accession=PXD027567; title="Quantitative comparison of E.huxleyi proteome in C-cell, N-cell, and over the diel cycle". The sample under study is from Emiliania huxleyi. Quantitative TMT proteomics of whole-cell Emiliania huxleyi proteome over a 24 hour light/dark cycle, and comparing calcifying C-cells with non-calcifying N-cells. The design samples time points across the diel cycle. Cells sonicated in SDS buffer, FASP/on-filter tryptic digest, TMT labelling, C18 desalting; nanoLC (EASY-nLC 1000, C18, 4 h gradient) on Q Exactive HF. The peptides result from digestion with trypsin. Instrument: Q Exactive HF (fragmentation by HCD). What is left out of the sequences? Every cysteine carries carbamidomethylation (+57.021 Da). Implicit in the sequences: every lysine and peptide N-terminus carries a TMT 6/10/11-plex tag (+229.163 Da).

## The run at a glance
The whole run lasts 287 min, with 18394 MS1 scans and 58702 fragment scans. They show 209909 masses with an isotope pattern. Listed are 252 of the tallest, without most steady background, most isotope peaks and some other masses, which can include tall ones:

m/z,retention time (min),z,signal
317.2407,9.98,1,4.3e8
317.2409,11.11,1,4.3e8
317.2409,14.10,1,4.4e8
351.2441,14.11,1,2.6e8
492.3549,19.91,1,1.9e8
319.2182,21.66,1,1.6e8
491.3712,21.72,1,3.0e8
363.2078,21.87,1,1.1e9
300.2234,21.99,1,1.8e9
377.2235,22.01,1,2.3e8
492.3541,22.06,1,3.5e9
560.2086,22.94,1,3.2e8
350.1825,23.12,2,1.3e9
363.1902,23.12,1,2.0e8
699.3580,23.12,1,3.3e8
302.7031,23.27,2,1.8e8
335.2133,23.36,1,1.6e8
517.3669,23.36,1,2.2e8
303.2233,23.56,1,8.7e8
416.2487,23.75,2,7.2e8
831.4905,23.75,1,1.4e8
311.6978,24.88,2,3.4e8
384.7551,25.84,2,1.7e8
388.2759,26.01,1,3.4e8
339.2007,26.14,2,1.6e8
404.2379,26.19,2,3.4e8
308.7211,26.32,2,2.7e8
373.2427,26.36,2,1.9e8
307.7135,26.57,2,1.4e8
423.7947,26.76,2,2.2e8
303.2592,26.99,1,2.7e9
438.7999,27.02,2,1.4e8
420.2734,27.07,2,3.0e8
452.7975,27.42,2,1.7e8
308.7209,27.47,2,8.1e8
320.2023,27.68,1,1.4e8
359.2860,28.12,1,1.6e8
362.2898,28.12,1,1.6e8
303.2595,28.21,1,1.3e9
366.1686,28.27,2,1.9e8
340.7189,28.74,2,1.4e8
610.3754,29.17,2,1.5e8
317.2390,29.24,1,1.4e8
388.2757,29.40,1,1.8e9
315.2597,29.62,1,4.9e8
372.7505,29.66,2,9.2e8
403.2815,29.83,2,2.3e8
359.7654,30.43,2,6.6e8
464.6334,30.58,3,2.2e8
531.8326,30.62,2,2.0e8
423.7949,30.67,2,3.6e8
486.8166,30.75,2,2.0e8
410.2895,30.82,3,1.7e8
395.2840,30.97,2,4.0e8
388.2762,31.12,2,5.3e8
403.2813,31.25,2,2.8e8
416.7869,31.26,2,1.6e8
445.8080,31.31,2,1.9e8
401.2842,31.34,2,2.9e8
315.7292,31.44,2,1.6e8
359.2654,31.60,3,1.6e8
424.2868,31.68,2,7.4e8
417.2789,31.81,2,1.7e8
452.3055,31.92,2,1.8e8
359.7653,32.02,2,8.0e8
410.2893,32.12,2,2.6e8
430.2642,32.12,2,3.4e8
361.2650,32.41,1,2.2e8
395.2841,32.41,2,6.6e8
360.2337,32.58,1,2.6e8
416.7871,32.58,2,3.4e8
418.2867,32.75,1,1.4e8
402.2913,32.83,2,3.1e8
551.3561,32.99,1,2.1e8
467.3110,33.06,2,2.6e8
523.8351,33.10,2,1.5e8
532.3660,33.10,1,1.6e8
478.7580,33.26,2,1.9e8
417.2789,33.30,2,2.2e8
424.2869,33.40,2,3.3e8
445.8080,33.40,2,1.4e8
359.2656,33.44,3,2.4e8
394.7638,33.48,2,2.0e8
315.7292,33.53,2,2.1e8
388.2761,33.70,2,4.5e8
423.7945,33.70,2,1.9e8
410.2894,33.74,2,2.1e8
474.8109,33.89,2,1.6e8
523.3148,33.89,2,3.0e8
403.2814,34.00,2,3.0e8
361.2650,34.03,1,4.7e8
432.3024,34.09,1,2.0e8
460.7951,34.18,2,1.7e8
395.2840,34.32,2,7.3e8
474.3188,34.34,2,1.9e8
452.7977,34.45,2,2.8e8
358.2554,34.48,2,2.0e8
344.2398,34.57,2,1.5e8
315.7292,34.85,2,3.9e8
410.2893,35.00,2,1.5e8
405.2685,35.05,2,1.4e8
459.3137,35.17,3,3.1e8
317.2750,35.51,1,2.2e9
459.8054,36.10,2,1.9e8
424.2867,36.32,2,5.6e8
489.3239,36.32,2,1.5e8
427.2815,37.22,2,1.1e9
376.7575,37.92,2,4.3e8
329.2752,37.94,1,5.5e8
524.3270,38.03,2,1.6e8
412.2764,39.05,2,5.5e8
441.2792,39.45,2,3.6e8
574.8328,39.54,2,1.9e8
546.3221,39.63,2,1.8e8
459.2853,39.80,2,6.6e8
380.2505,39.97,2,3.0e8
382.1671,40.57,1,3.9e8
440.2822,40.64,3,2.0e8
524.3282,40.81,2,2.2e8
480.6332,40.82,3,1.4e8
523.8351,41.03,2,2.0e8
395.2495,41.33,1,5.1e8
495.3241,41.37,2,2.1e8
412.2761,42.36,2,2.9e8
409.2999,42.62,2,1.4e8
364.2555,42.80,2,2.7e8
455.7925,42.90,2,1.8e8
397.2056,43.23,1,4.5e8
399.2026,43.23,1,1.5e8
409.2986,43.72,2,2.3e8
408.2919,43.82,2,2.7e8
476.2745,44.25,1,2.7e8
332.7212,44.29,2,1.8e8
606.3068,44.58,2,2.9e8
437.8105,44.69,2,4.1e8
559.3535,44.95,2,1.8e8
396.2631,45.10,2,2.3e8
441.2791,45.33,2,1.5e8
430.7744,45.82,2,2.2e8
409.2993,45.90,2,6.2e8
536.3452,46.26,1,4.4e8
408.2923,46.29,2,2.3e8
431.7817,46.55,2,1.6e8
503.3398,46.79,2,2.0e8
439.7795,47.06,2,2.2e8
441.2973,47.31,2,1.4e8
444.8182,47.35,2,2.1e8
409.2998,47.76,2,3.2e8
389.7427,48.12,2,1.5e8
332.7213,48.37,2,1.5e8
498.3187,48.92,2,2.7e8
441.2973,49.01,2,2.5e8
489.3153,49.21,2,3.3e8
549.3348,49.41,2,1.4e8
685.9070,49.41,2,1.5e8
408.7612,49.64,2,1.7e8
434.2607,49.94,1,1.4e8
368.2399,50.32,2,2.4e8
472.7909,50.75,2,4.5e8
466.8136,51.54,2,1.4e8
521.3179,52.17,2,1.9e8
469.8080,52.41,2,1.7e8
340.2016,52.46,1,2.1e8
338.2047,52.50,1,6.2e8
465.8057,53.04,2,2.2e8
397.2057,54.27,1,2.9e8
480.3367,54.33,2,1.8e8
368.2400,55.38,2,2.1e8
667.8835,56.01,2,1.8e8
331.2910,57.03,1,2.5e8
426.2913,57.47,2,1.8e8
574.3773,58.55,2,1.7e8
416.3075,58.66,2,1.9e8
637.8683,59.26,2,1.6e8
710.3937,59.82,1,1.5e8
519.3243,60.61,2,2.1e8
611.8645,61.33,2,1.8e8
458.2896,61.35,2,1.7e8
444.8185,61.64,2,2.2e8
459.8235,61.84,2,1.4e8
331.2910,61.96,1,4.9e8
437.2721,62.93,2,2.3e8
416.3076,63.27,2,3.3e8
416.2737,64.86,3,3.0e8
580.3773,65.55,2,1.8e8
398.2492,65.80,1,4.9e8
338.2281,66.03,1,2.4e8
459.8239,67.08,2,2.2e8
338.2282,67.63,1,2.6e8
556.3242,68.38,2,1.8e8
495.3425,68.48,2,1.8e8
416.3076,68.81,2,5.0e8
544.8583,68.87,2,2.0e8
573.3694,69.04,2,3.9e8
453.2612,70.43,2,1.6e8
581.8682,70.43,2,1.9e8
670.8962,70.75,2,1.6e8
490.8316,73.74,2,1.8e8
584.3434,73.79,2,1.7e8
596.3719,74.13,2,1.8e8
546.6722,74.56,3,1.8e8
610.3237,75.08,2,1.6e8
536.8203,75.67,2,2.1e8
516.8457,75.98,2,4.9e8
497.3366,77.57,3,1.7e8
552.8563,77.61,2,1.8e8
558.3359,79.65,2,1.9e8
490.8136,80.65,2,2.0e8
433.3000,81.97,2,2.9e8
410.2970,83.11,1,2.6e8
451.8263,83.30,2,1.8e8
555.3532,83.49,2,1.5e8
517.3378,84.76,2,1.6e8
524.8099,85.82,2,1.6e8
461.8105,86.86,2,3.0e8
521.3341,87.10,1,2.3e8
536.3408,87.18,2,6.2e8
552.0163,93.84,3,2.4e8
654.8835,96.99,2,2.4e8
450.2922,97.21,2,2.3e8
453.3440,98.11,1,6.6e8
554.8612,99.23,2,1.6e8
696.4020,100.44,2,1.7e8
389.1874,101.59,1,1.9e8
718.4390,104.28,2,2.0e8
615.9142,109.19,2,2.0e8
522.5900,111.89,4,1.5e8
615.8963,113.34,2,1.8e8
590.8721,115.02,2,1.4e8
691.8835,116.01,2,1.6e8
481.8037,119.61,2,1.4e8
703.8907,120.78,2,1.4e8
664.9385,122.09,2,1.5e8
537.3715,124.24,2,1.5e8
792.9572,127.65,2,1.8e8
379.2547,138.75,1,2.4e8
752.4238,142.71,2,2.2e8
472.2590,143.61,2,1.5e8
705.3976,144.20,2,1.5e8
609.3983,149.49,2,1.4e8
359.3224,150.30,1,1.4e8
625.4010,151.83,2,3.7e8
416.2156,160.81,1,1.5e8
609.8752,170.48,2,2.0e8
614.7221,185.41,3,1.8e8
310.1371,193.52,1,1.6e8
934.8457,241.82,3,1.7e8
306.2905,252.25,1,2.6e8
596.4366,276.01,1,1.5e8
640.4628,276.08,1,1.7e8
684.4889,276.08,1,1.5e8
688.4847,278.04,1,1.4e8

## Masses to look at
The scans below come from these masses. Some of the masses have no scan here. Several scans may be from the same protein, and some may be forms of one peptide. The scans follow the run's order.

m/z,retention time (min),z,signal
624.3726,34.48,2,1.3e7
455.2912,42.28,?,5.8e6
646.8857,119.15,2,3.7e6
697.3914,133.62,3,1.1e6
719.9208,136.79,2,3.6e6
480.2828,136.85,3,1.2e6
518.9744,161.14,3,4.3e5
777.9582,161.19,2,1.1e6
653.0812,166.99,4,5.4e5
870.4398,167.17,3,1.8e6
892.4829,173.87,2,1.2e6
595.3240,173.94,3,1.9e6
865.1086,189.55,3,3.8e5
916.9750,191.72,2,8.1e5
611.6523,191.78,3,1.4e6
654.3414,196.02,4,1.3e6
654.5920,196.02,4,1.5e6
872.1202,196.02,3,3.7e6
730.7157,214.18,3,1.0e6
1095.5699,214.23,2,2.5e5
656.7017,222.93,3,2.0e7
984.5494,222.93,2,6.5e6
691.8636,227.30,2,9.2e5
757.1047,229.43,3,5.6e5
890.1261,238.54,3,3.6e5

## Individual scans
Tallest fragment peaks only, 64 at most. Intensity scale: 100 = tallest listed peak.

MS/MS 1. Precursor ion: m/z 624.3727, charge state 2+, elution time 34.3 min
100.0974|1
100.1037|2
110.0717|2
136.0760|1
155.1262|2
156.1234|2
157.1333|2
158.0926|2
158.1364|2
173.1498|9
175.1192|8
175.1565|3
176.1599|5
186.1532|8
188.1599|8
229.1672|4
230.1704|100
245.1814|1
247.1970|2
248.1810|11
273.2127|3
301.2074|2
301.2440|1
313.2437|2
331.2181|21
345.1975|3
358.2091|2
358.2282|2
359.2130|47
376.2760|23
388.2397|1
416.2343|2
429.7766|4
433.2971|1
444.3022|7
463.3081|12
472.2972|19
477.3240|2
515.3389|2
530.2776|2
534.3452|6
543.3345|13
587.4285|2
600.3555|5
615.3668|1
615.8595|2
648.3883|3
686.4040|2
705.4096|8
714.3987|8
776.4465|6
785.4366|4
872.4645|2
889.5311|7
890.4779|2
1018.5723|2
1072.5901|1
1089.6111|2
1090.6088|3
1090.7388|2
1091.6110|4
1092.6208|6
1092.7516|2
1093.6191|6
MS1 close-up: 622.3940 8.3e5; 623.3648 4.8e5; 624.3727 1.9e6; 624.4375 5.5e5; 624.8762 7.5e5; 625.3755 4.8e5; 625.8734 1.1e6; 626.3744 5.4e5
Fragment matches: no assignments
Assignment: not identified

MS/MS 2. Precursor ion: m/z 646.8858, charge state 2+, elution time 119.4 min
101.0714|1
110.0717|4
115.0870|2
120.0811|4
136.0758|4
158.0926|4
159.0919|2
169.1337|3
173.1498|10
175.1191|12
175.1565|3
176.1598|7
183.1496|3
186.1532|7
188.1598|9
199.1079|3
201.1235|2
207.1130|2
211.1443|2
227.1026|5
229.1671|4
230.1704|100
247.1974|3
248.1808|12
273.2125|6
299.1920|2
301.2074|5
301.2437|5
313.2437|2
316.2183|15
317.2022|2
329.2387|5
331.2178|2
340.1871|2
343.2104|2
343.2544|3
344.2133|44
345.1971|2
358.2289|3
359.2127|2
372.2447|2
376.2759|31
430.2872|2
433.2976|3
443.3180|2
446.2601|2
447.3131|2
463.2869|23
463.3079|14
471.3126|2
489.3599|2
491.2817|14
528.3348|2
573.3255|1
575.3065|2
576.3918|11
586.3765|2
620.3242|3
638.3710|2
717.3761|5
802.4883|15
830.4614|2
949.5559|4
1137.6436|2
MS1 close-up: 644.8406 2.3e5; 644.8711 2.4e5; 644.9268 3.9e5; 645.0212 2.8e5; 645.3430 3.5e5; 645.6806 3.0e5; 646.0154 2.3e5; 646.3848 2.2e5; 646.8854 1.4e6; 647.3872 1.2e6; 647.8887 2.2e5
Fragment matches:
376.2759  y1
463.3079  y2
576.3918  y3
802.4883  y5
949.5559  y6
344.2133  b1
491.2817  b2
717.3761  b4
830.4614  b5
316.2183  a1
463.2869  a2
638.3710  precursor-17^2
199.1079  int PE-28
201.1235  int LS
227.1026  int PE
340.1871  int PEL
120.0811  imm F
230.1704  tag ion
Assignment: NFPELSK
Assignment confidence: firm

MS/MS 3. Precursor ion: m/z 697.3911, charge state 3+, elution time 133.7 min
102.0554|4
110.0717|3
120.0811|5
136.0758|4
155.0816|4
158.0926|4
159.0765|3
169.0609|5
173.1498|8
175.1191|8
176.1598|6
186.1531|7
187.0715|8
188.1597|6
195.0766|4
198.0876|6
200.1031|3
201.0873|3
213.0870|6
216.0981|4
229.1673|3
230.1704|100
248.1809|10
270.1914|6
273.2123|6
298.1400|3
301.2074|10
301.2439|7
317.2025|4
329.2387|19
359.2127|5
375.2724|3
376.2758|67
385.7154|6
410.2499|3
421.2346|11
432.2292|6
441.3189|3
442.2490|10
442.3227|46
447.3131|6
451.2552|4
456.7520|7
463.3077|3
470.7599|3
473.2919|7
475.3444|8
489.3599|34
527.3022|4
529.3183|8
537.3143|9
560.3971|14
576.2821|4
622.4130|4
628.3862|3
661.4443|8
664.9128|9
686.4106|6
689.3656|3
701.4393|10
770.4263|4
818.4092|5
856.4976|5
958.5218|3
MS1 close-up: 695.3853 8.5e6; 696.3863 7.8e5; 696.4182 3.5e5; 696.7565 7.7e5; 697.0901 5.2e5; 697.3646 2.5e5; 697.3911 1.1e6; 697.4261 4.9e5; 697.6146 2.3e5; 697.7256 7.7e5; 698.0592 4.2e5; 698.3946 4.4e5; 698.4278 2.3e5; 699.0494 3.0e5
Fragment matches:
376.2758  y1
489.3599  y2
560.3971  y3
661.4443  y4
329.2387  b1
442.3227  b2
686.4106  b4
958.5218  b7
622.4130  b4-64
301.2439  a1
102.0554  imm E
230.1704  tag ion
Assignment: VLPM(+15.99)NTGVEGGETAIK
Assignment confidence: firm
Another precursor seems to contribute: SDGSIEVLKPEVK [z=3] - b2 432.2292, y2 475.3444, b4 576.2821, b5 689.3656, y4 701.4393, b6 818.4092

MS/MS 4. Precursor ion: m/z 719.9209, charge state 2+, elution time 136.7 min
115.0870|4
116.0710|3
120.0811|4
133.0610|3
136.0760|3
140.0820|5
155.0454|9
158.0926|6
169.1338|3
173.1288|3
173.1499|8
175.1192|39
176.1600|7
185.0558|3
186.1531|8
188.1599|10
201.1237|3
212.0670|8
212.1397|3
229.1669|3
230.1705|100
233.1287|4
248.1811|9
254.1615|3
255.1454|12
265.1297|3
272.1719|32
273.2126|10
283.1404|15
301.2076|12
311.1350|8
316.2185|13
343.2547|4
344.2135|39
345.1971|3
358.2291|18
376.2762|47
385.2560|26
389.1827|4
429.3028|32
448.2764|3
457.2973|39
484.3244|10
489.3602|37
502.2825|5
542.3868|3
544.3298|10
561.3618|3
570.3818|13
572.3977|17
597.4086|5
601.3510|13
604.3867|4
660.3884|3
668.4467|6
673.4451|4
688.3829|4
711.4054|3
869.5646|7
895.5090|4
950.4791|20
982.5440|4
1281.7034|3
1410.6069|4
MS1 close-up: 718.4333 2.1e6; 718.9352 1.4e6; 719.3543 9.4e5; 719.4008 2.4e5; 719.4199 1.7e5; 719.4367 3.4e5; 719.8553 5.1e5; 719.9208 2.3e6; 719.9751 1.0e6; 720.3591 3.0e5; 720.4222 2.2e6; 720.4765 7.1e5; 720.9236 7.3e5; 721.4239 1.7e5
Fragment matches:
376.2762  y1
489.3602  y2
604.3867  y3
895.5090  y6
982.5440  y7
344.2135  b1
457.2973  b2
544.3298  b3
601.3510  b4
688.3829  b5
950.4791  b7
316.2185  a1
429.3028  a2
660.3884  a5
711.4054  precursor-17^2
120.0811  imm F
230.1705  tag ion
Assignment: NLSGSFDIK
Assignment confidence: firm

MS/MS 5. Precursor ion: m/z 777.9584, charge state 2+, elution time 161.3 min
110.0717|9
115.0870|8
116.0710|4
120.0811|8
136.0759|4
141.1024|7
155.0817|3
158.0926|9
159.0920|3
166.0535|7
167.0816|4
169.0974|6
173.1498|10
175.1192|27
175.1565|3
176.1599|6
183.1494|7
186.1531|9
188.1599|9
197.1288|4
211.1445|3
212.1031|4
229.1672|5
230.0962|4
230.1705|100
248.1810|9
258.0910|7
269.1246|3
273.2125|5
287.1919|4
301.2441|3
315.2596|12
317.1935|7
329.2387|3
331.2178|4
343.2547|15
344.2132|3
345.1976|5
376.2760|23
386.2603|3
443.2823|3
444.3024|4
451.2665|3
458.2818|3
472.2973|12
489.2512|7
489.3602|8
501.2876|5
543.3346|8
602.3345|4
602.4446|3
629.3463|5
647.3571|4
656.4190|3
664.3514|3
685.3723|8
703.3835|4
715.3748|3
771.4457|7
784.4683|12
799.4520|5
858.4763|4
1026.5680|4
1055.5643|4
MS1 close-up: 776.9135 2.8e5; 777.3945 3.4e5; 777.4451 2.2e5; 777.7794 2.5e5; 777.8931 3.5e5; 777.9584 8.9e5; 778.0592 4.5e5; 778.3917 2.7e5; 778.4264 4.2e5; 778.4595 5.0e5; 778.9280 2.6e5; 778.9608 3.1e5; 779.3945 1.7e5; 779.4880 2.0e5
Fragment matches:
175.1192  y1
784.4683  y8
343.2547  b1
472.2973  b2
543.3346  b3
656.4190  b4
771.4457  b5
858.4763  b6
1026.5680  b8
158.0926  y1-17
315.2596  a1
444.3024  a2
230.1705  tag ion
Assignment: LEAIDSPAIAAVR
Assignment confidence: good

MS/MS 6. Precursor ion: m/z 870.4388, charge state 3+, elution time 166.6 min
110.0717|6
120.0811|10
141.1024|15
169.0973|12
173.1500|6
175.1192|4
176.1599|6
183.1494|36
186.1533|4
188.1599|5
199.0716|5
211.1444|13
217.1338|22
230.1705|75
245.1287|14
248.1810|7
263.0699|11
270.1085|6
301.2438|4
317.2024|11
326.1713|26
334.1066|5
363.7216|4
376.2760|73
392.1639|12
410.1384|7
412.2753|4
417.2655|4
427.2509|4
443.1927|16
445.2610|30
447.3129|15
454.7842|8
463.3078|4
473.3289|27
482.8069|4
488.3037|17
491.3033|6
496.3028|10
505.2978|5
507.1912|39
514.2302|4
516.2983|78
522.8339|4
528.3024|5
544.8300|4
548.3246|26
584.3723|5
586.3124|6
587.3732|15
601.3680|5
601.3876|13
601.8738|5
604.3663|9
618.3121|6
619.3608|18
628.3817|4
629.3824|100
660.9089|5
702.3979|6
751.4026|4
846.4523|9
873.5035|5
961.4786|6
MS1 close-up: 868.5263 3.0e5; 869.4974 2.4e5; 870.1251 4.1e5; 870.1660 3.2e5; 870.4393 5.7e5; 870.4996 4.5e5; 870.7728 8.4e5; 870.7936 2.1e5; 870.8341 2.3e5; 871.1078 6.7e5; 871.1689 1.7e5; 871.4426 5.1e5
Fragment matches:
376.2760  y1
491.3033  y2
548.3246  y3
619.3608  y4
618.3121  y10^2
317.2024  b1
445.2610  b2
516.2983  b3
629.3824  b4
873.5035  b6
702.3979  y5-64
846.4523  y7-64
961.4786  y8-64
586.3124  y10-64^2
427.2509  b2-18
417.2655  a2
488.3037  a3
601.3876  a4
141.1024  int AP-28
169.0973  int AP
183.1494  int LP-28
211.1444  int LP
217.1338  int PF-28
245.1287  int PF
263.0699  int M(+15.99)D
326.1713  int PLD
334.1066  int M(+15.99)DA
392.1639  int PFM(+15.99)
410.1384  int FM(+15.99)D
507.1912  int PFM(+15.99)D
120.0811  imm F
230.1705  tag ion
Assignment: SQALPFM(+15.99)DAPAPLDGSM(+15.99)AGDK
Assignment confidence: firm

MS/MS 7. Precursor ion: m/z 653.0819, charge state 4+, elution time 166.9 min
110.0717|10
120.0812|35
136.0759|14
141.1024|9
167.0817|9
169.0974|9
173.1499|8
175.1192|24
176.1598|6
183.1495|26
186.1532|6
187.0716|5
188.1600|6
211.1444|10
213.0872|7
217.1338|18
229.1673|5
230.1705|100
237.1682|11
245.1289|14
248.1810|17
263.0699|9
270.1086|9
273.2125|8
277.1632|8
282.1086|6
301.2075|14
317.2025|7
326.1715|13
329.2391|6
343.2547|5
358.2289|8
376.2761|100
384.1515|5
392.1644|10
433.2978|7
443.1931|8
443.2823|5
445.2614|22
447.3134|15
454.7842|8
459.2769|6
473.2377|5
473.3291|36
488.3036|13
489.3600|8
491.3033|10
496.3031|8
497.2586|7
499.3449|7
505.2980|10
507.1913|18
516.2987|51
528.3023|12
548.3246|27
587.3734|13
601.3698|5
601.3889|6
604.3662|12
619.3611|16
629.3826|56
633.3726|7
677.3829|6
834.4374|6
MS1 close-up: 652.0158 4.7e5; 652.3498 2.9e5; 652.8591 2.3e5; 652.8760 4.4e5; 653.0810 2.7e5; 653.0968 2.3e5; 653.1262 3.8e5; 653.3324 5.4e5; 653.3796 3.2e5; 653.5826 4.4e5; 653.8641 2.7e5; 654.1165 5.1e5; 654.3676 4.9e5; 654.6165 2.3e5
Same neutral mass as scan 6, at another charge and at about the same time. Shared peaks include that scan's b1, b2, b3, b4, y1, y2, y3 and y4.
Fragment matches:
376.2761  y1
491.3033  y2
548.3246  y3
619.3611  y4
317.2025  b1
445.2614  b2
516.2987  b3
629.3826  b4
488.3036  a3
601.3889  a4
326.1715  int PLD
392.1644  int PFM(+15.99)
507.1913  int PFM(+15.99)D
120.0812  imm F
230.1705  tag ion
Assignment: SQALPFM(+15.99)DAPAPLDGSM(+15.99)AGDK
Assignment confidence: good

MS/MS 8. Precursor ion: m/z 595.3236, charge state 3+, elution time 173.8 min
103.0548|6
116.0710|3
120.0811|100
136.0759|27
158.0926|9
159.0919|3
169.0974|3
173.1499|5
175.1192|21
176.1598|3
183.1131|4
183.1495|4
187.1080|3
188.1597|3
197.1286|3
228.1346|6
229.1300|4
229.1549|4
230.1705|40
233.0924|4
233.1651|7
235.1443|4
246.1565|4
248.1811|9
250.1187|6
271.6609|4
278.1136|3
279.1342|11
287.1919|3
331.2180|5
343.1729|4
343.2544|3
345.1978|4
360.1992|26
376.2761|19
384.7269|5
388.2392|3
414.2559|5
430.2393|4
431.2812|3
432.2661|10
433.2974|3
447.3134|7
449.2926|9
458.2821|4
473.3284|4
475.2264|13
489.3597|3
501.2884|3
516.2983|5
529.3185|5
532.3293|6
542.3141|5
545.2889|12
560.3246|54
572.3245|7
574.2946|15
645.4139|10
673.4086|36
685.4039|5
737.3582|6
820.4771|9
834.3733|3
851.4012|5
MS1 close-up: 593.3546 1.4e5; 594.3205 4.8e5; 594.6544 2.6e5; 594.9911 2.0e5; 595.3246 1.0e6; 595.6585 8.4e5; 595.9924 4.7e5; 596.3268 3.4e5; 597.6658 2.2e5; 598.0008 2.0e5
Fragment matches:
175.1192  y1
246.1565  y2
360.1992  y3
475.2264  y4
574.2946  y5
737.3582  y6
851.4012  y7
331.2180  b1
432.2661  b2
560.3246  b3
673.4086  b4
820.4771  b5
158.0926  y1-17
229.1300  y2-17
343.1729  y3-17
279.1342  y5-17^2
834.3733  y7-17
414.2559  b2-18
542.3141  b3-18
532.3293  a3
645.4139  a4
228.1346  int IN
250.1187  int NY-28
278.1136  int NY
120.0811  imm F
136.0759  imm Y
230.1705  tag ion
Assignment: TTQLFINYVDNAR
Assignment confidence: firm

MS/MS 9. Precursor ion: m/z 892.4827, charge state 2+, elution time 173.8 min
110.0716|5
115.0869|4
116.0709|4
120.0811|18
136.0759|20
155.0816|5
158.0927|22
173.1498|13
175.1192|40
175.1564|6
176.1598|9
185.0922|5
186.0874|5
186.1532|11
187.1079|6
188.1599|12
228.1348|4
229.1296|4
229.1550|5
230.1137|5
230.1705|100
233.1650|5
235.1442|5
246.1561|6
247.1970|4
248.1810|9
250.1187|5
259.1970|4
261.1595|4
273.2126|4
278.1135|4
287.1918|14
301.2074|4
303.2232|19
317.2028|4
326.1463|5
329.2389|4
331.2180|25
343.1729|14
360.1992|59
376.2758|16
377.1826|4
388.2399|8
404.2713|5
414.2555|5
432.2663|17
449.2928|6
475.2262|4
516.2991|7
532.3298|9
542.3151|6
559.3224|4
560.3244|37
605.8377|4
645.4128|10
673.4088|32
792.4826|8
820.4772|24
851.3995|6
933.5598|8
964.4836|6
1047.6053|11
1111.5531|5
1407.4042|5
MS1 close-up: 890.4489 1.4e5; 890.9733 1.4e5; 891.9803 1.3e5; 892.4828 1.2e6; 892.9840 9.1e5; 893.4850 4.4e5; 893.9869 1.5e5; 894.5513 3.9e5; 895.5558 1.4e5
The same neutral mass as scan 8, in a different charge state and at about the same time. Shared peaks include that scan's b3, b4, b5, y1, y2, y3, y4 and y7.
Fragment matches:
175.1192  y1
246.1561  y2
360.1992  y3
475.2262  y4
851.3995  y7
964.4836  y8
1111.5531  y9
331.2180  b1
432.2663  b2
560.3244  b3
673.4088  b4
820.4772  b5
933.5598  b6
1047.6053  b7
158.0927  y1-17
229.1296  y2-17
343.1729  y3-17
414.2555  b2-18
542.3151  b3-18
303.2232  a1
404.2713  a2
532.3298  a3
645.4128  a4
792.4826  a5
186.0874  int NA
228.1348  int IN
230.1137  int TQ
233.1650  int LF-28
250.1187  int NY-28
261.1595  int LF
278.1135  int NY
377.1826  int NYV
120.0811  imm F
136.0759  imm Y
230.1705  tag ion
Assignment: TTQLFINYVDNAR
Assignment confidence: firm

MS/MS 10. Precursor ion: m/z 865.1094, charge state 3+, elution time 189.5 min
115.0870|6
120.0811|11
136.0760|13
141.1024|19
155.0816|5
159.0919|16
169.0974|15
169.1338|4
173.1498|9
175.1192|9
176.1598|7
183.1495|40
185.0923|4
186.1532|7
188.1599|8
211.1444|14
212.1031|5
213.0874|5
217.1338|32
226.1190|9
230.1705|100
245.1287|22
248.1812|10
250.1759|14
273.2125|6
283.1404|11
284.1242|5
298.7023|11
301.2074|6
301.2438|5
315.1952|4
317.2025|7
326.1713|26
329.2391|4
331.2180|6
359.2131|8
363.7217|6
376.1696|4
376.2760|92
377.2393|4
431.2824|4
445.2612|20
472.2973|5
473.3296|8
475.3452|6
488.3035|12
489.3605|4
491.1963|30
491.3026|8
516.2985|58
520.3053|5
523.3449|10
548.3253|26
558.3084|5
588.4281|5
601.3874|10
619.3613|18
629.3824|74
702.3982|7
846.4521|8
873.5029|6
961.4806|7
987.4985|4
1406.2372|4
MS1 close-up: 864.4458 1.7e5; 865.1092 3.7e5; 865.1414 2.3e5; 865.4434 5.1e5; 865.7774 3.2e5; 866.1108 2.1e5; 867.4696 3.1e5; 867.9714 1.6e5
Relative to scan 6, this peptide measures about 15.99 Da lighter. Recurring here: that scan's b2, b3, b4, b6, y1, y2, y3 and y4.
Fragment matches:
376.2760  y1
491.3026  y2
548.3253  y3
619.3613  y4
317.2025  b1
445.2612  b2
516.2985  b3
629.3824  b4
873.5029  b6
488.3035  a3
601.3874  a4
284.1242  int DAP
326.1713  int PLD
120.0811  imm F
230.1705  tag ion
Assignment: SQALPFM(+15.99)DAPAPLDGSMAGDK
Assignment confidence: tentative
Other contenders: SQALPFMDAPAPLDGSM(+15.99)AGDK, speculative
Too few site-determining ions to place the modification firmly.

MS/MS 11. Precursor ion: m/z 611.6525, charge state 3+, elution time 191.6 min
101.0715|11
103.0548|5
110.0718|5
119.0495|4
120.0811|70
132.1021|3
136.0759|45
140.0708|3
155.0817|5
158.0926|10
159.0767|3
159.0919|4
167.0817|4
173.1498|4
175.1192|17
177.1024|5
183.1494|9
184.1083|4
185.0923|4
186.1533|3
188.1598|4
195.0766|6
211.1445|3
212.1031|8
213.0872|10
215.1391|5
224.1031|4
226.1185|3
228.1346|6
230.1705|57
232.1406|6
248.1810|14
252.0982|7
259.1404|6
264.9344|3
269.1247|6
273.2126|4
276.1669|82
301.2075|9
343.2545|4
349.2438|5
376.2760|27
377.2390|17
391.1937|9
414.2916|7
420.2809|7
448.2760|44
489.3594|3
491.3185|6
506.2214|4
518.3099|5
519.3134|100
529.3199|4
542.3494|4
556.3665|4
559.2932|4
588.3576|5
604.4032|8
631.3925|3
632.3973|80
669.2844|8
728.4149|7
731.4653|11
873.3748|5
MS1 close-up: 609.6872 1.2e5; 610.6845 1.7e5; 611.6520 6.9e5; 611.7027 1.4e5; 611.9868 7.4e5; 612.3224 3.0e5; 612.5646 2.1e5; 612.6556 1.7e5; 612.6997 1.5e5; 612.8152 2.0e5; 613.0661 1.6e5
Fragment matches:
175.1192  y1
276.1669  y2
391.1937  y3
506.2214  y4
669.2844  y5
873.3748  y7
377.2390  b1
448.2760  b2
519.3134  b3
632.3973  b4
731.4653  b5
158.0926  y1-17
259.1404  y2-17
349.2438  a1
420.2809  a2
491.3185  a3
604.4032  a4
159.0767  int TG
228.1346  int VQ
101.0715  imm Q
120.0811  imm F
136.0759  imm Y
230.1705  tag ion
Assignment: FAALVQTGFYDDTR
Assignment confidence: firm

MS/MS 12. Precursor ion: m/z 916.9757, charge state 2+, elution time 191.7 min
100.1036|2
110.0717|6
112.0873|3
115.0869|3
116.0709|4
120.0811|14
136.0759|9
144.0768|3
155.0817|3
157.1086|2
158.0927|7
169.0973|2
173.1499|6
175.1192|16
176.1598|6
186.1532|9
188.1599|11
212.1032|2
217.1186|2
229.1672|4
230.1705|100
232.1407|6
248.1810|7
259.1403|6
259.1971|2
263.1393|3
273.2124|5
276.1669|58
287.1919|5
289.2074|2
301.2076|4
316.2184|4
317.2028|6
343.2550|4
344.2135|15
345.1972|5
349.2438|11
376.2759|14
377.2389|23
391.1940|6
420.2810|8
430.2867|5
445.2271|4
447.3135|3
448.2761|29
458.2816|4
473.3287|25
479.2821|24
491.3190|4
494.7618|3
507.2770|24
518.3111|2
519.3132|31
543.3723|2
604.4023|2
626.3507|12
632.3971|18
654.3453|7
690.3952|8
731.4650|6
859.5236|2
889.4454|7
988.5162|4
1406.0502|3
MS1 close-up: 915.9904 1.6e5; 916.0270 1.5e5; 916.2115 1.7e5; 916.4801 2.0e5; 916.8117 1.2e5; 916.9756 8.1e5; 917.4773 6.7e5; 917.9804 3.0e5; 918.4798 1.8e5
Same neutral mass as scan 11, in a different charge state and at about the same time. Recurring here: scan 11's b1, b2, b3, b4, b5, y1, y2 and y3.
Fragment matches:
175.1192  y1
276.1669  y2
391.1940  y3
377.2389  b1
448.2761  b2
519.3132  b3
632.3971  b4
731.4650  b5
859.5236  b6
157.1086  y1-18
158.0927  y1-17
259.1403  y2-17
349.2438  a1
420.2810  a2
491.3190  a3
604.4023  a4
112.0873  imm R-17
120.0811  imm F
136.0759  imm Y
230.1705  tag ion
Assignment: FAALVQTGFYDDTR
Assignment confidence: firm

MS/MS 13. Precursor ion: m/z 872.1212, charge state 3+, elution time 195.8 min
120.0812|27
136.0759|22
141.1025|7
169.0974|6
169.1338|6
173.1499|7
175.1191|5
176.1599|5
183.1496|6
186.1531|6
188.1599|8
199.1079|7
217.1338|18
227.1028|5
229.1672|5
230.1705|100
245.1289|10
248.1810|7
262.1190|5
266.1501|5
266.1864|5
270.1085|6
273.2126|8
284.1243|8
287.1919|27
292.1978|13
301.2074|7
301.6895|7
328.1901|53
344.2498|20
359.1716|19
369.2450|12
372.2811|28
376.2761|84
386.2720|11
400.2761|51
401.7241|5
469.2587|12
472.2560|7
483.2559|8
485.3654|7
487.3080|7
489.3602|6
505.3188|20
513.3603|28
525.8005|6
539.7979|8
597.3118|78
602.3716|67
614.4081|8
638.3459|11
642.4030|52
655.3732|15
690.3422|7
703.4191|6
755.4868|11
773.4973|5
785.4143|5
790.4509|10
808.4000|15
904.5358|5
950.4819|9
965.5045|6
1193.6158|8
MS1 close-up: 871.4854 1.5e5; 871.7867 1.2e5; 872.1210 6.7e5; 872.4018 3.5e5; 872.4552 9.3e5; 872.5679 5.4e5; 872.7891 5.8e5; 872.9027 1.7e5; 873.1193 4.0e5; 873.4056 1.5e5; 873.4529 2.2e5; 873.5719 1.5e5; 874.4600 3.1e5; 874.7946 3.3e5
Fragment matches:
376.2761  y1
505.3188  y2
602.3716  y3
301.6895  y3^2
703.4191  y4
790.4509  y5
950.4819  y6
386.2720  b1
655.3732  b4
328.1901  b4^2
401.7241  b5^2
965.5045  b6
483.2559  b6^2
539.7979  b7^2
1193.6158  b8
597.3118  b8^2
487.3080  y2-18
638.3459  b4-17
785.4143  b5-17
199.1079  int TP
217.1338  int PF-28
227.1028  int PE
245.1289  int PF
262.1190  int FN
270.1085  int PGD
359.1716  int PFN
472.2560  int PFNL
120.0812  imm F
136.0759  imm Y
230.1705  tag ion
Assignment: RPGDFYLDPFNLCSTPEK
Assignment confidence: firm

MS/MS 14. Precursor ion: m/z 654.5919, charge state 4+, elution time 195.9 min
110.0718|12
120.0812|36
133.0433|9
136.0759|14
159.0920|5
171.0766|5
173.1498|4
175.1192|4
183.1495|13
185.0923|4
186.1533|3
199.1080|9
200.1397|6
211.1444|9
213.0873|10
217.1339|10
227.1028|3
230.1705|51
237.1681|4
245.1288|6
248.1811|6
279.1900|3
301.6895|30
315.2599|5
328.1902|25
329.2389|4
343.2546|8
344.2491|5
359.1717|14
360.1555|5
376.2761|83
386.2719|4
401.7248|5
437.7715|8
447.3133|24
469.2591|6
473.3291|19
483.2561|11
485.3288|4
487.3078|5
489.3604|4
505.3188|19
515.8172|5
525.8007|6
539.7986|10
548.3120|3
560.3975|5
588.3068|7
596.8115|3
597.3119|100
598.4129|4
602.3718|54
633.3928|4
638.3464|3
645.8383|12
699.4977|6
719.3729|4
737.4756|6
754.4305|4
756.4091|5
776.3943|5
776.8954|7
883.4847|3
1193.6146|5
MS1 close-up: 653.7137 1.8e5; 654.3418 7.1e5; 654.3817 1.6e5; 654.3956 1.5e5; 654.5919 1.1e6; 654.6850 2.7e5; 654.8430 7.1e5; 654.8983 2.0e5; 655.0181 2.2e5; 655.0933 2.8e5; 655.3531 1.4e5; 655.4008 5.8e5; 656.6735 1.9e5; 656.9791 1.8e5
Fragment matches:
376.2761  y1
505.3188  y2
602.3718  y3
301.6895  y3^2
386.2719  b1
328.1902  b4^2
401.7248  b5^2
483.2561  b6^2
539.7986  b7^2
1193.6146  b8
597.3119  b8^2
645.8383  b9^2
719.3729  b10^2
776.3943  b11^2
487.3078  y2-18
638.3464  b4-17
588.3068  b8-18^2
185.0923  int DP-28
199.1080  int TP
213.0873  int DP
217.1339  int PF-28
227.1028  int PE
245.1288  int PF
359.1717  int PFN
360.1555  int DPF
120.0812  imm F
133.0433  imm C(cam)
136.0759  imm Y
230.1705  tag ion
776.8954  b11^2 iso1
Assignment: RPGDFYLDPFNLCSTPEK with an M+1 precursor
Assignment confidence: firm

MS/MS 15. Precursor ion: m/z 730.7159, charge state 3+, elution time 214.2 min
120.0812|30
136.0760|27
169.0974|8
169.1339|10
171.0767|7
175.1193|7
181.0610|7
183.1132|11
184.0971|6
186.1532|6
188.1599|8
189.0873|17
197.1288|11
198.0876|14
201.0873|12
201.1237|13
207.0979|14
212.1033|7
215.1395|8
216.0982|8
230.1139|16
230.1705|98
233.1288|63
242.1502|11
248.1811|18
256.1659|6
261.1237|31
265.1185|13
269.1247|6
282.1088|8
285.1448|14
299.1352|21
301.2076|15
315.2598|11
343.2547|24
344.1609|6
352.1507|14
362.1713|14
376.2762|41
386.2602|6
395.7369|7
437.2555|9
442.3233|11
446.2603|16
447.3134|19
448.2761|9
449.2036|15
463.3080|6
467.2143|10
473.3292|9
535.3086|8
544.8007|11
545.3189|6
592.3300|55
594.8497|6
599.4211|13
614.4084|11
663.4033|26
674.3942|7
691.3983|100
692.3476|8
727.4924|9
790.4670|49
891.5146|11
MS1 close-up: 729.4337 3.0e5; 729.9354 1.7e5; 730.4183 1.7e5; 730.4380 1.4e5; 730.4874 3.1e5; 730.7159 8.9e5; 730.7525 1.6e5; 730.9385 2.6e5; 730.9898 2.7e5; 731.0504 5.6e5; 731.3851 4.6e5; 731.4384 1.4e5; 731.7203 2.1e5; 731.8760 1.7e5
Fragment matches:
207.0979  y2
467.2143  y4
301.2076  b1
448.2761  b2
535.3086  b3
592.3300  b4
691.3983  b5
790.4670  b6
891.5146  b7
189.0873  y2-18
352.1507  y3-18
449.2036  y4-18
663.4033  a5
198.0876  int TGG-18
216.0982  int TGG
256.1659  int GVV
344.1609  int PYT-18
362.1713  int PYT
120.0812  imm F
136.0760  imm Y
230.1705  tag ion
Assignment: AFSGVVTQSALTGGAFPYTS
Assignment confidence: good

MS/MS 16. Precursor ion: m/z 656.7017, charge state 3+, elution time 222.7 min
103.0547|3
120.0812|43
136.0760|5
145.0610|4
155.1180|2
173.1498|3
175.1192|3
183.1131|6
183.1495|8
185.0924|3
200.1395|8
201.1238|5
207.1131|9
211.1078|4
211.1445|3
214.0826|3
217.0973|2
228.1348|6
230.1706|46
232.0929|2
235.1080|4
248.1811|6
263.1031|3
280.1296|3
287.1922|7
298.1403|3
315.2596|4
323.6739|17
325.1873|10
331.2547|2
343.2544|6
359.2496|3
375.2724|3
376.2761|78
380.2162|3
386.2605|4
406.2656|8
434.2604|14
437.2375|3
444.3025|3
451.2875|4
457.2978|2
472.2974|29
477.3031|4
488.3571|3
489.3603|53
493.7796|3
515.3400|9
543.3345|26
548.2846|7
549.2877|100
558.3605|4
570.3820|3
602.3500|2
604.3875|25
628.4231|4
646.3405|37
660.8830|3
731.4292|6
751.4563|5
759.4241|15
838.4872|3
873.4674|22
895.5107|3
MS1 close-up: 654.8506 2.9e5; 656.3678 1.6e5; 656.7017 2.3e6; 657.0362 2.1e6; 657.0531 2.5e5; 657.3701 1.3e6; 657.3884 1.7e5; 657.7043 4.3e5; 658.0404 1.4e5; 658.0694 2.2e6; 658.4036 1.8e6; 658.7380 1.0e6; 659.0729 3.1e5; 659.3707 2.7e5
Against scan 4, the neutral mass is about 529.26 Da heavier. The peaks in common include scan 4's y1, y2, y3 and y6. Moved by the same mass: scan 4's b1 to 873.4674 (b6 here).
Fragment matches:
376.2761  y1
489.3603  y2
604.3875  y3
751.4563  y4
838.4872  y5
895.5107  y6
287.1922  b1
434.2604  b2
549.2877  b3
646.3405  b4
759.4241  b5
873.4674  b6
359.2496  y1-17
406.2656  a2
731.4292  a5
145.0610  int SG
183.1131  int LS-18
183.1495  int PL-28
200.1395  int LN-28
201.1238  int LS
207.1131  int SF-28
211.1445  int PL
214.0826  int SGS-18
217.0973  int SF-18
228.1348  int LN
232.0929  int SGS
235.1080  int SF
263.1031  int FD
325.1873  int PLN
120.0812  imm F
230.1706  tag ion
Assignment: GFDPLNLSGSFDIK
Assignment confidence: firm

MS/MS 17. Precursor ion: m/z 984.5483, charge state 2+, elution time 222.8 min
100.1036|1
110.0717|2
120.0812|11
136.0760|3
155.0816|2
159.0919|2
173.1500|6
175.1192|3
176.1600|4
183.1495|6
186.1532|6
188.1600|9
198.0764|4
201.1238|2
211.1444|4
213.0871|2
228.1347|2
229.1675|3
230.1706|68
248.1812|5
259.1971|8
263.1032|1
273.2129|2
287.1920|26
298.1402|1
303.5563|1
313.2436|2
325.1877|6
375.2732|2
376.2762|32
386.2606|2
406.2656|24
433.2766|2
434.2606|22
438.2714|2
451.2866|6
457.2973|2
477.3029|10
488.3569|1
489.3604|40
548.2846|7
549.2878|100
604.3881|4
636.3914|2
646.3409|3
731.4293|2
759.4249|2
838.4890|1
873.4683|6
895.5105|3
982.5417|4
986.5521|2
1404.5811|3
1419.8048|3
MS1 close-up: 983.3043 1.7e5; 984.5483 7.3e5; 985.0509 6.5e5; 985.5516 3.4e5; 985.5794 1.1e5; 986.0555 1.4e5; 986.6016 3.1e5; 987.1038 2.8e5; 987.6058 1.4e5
Same neutral mass as scan 16, at another charge and at about the same time. The peaks in common include that scan's b4, b5, b6, y1, y2, y3, y5 and y6.
Fragment matches:
376.2762  y1
489.3604  y2
604.3881  y3
838.4890  y5
895.5105  y6
982.5417  y7
1419.8048  y11
287.1920  b1
434.2606  b2
549.2878  b3
646.3409  b4
759.4249  b5
873.4683  b6
986.5521  b7
259.1971  a1
406.2656  a2
731.4293  a5
183.1495  int PL-28
201.1238  int LS
211.1444  int PL
213.0871  int DP
228.1347  int LN
263.1032  int FD
325.1877  int PLN
438.2714  int PLNL
120.0812  imm F
230.1706  tag ion
Assignment: GFDPLNLSGSFDIK
Assignment confidence: firm

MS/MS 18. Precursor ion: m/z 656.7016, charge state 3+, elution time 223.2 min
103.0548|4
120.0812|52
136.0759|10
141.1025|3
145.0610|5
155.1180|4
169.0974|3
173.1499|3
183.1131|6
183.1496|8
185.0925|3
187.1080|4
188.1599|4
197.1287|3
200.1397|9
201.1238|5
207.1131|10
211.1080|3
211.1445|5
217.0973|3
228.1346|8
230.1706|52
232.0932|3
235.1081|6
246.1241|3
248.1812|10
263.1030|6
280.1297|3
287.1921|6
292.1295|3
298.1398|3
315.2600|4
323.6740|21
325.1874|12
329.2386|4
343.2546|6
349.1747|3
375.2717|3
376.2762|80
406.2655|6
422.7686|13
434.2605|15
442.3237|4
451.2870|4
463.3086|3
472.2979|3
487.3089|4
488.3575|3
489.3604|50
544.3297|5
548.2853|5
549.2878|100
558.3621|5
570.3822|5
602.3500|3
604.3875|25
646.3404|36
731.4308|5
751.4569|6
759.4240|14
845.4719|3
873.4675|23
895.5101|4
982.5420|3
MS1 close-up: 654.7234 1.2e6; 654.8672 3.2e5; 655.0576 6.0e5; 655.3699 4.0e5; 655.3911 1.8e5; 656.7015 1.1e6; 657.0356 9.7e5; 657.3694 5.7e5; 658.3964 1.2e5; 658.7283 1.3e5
The same precursor as scan 16. Recurring here: that scan's b4, b5, b6, y1, y2, y3, y4 and y6.
Fragment matches:
376.2762  y1
489.3604  y2
604.3875  y3
751.4569  y4
895.5101  y6
982.5420  y7
287.1921  b1
434.2605  b2
549.2878  b3
646.3404  b4
759.4240  b5
873.4675  b6
406.2655  a2
731.4308  a5
845.4719  a6
145.0610  int SG
183.1131  int LS-18
183.1496  int PL-28
200.1397  int LN-28
201.1238  int LS
207.1131  int SF-28
211.1445  int PL
217.0973  int SF-18
228.1346  int LN
232.0932  int SGS
235.1081  int SF
263.1030  int FD
292.1295  int GSF
325.1874  int PLN
120.0812  imm F
230.1706  tag ion
Assignment: GFDPLNLSGSFDIK
Assignment confidence: firm

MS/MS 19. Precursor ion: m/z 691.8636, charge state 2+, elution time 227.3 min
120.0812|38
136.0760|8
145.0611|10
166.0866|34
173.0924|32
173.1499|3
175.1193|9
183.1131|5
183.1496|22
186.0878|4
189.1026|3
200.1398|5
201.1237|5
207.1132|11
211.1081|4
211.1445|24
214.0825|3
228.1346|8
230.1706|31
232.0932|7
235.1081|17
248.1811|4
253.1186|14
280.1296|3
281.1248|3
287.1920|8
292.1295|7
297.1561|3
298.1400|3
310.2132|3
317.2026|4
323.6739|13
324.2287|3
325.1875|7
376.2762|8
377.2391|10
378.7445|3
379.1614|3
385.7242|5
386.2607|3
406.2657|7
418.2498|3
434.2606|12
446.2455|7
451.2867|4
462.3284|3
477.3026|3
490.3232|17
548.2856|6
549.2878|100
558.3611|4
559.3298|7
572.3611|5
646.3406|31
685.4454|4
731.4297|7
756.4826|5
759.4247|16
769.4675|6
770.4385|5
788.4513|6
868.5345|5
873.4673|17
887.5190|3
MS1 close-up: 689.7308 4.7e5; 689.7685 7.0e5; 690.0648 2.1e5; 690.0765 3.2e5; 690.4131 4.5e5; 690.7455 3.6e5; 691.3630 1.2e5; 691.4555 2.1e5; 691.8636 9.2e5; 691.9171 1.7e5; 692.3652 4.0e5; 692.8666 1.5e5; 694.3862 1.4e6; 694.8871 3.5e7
Against scan 17, this peptide measures about 585.37 Da lighter. The peaks in common include that scan's b1, b2, b3, b4, b5 and b6. Moved by the same mass: that scan's y5 to 253.1186 (y2 here).
Fragment matches:
166.0866  y1
253.1186  y2
287.1920  b1
434.2606  b2
549.2878  b3
646.3406  b4
759.4247  b5
873.4673  b6
235.1081  y2-18
292.1295  y3-18
379.1614  y4-18
406.2657  a2
731.4297  a5
145.0611  int SG
183.1131  int LS-18
183.1496  int PL-28
200.1398  int LN-28
201.1237  int LS
211.1445  int PL
214.0825  int SGS-18
228.1346  int LN
232.0932  int SGS
325.1875  int PLN
120.0812  imm F
230.1706  tag ion
Assignment: GFDPLNLSGSF
Assignment confidence: firm

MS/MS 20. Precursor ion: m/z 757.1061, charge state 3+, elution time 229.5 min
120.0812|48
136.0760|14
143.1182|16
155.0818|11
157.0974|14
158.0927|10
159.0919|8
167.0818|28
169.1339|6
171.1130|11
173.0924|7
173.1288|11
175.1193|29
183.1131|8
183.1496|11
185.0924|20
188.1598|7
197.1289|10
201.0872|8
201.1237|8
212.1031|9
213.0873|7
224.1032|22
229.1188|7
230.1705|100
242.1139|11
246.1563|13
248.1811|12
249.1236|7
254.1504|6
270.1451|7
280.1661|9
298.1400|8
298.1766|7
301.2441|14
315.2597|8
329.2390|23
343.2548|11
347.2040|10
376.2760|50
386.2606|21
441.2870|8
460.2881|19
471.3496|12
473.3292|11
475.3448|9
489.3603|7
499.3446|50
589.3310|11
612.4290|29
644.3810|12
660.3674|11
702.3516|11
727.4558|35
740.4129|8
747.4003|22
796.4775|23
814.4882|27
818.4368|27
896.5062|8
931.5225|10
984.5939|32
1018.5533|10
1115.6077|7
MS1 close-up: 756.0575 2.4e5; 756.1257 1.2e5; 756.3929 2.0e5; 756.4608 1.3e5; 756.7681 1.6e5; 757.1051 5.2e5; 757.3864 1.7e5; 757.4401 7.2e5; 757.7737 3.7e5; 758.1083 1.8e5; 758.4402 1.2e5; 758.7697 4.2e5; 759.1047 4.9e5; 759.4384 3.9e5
Fragment matches:
175.1193  y1
246.1563  y2
347.2040  y3
460.2881  y4
589.3310  y5
660.3674  y6
747.4003  y7
818.4368  y8
931.5225  y9
1018.5533  y10
1115.6077  y11
329.2390  b1
386.2606  b2
499.3446  b3
612.4290  b4
727.4558  b5
814.4882  b6
984.5939  b8
158.0927  y1-17
796.4775  b6-18
301.2441  a1
471.3496  a3
143.1182  int GL-28
155.0818  int GP
157.0974  int PS-28
167.0818  int PS-18
171.1130  int GL
173.0924  int TA
173.1288  int SL-28
183.1131  int SL-18
185.0924  int PS
201.0872  int AE
201.1237  int SL
224.1032  int GPS-18
229.1188  int ID
242.1139  int GPS
280.1661  int PSL-18
298.1766  int PSL
230.1705  tag ion
Assignment: VGLIDSLGLGPSLASAELTAR
Assignment confidence: firm

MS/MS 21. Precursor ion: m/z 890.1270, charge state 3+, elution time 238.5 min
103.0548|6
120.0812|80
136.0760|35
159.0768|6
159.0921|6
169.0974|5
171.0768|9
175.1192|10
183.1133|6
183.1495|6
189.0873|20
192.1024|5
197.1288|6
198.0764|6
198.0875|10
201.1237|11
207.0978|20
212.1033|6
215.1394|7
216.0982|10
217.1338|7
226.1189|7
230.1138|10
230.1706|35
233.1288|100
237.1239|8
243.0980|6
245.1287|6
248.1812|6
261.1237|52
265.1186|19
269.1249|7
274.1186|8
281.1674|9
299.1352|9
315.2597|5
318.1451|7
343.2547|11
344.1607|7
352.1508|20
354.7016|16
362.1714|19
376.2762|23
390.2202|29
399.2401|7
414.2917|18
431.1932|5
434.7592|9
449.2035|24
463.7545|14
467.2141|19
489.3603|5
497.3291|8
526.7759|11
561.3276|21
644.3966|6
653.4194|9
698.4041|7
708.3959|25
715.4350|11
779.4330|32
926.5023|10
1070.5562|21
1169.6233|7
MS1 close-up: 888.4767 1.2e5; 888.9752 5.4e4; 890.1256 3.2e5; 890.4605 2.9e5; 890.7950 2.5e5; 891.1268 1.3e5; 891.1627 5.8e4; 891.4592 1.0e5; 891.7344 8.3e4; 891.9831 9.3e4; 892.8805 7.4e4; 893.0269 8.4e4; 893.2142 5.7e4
Compared with scan 15, this peptide measures about 478.23 Da heavier. The peaks in common include that scan's y2 and y4. Shifted by that mass: that scan's b1 to 779.4330 (b5 here), b2 to 926.5023 (b6 here), b4 to 1070.5562 (b8 here), b5 to 1169.6233 (b9 here).
Fragment matches:
207.0978  y2
467.2141  y4
343.2547  b1
414.2917  b2
561.3276  b3
708.3959  b4
779.4330  b5
926.5023  b6
1070.5562  b8
1169.6233  b9
189.0873  y2-18
352.1508  y3-18
449.2035  y4-18
497.3291  b3-64
644.3966  b4-64
715.4350  b5-64
315.2597  a1
198.0875  int TGG-18
216.0982  int TGG
344.1607  int PYT-18
362.1714  int PYT
120.0812  imm F
136.0760  imm Y
230.1706  tag ion
Assignment: LAM(+15.99)FAFSGVVTQSALTGGAFPYTS
Assignment confidence: good

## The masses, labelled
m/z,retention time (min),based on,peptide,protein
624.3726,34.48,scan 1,unassigned,-
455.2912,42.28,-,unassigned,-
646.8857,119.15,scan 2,NFPELSK,peptidylprolyl isomerase (R1E2G0)
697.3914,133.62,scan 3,VLPM(+15.99)NTGVEGGETAIK,Ornithine aminotransferase (A0A6S9UX51)
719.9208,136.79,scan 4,NLSGSFDIK,Light harvesting protein (A0A7S3WIW7)
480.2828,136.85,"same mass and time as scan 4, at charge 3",NLSGSFDIK,Light harvesting protein (A0A7S3WIW7)
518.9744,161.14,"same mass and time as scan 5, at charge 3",LEAIDSPAIAAVR,Ornithine aminotransferase (A0A6S9UX51)
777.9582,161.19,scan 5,LEAIDSPAIAAVR,Ornithine aminotransferase (A0A6S9UX51)
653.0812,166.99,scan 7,SQALPFM(+15.99)DAPAPLDGSM(+15.99)AGDK,Light harvesting protein (A0A7S3WIW7)
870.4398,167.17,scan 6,SQALPFM(+15.99)DAPAPLDGSM(+15.99)AGDK,Light harvesting protein (A0A7S3WIW7)
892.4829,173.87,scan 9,TTQLFINYVDNAR,peptidylprolyl isomerase (R1E2G0)
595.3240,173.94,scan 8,TTQLFINYVDNAR,peptidylprolyl isomerase (R1E2G0)
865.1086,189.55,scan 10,SQALPFM(+15.99)DAPAPLDGSMAGDK (site uncertain),Light harvesting protein (A0A7S3WIW7)
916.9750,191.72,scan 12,FAALVQTGFYDDTR,peptidylprolyl isomerase (R1E2G0)
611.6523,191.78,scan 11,FAALVQTGFYDDTR,peptidylprolyl isomerase (R1E2G0)
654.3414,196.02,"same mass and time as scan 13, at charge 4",RPGDFYLDPFNLCSTPEK,Light harvesting protein (A0A7S3WIW7)
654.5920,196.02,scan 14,RPGDFYLDPFNLCSTPEK with an M+1 precursor,Light harvesting protein (A0A7S3WIW7)
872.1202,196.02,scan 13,RPGDFYLDPFNLCSTPEK,Light harvesting protein (A0A7S3WIW7)
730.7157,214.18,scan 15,AFSGVVTQSALTGGAFPYTS,Light harvesting protein (A0A7S3WIW7)
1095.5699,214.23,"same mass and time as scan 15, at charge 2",AFSGVVTQSALTGGAFPYTS,Light harvesting protein (A0A7S3WIW7)
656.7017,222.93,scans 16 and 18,GFDPLNLSGSFDIK,Light harvesting protein (A0A7S3WIW7)
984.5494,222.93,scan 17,GFDPLNLSGSFDIK,Light harvesting protein (A0A7S3WIW7)
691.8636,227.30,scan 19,GFDPLNLSGSF,Light harvesting protein (A0A7S3WIW7)
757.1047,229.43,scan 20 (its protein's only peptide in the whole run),VGLIDSLGLGPSLASAELTAR,Rubisco LSMT substrate-binding domain-containing protein (A0A7S3WKF7) (rests on one peptide)
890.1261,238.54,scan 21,LAM(+15.99)FAFSGVVTQSALTGGAFPYTS,Light harvesting protein (A0A7S3WIW7)

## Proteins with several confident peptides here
- Scans 2, 8, 9, 11 and 12: 3 peptides of peptidylprolyl isomerase (EMIHUDRAFT_447400, R1E2G0). These scans cover residues 97-110, 165-177 and 223-229 of its 242 residues.
- Scans 3 and 5: 2 peptides of Ornithine aminotransferase (EHUX00137_LOCUS3510, A0A6S9UX51). These scans cover residues 137-152 and 362-374 of its 451 residues.
- Scans 4, 6, 7, 10, 13, 14, 15, 16, 17, 18, 19 and 21: 7 peptides of Light harvesting protein (EHUX00137_LOCUS22786, A0A7S3WIW7). These scans cover residues 43-77, 156-173 and 187-210 of its 210 residues.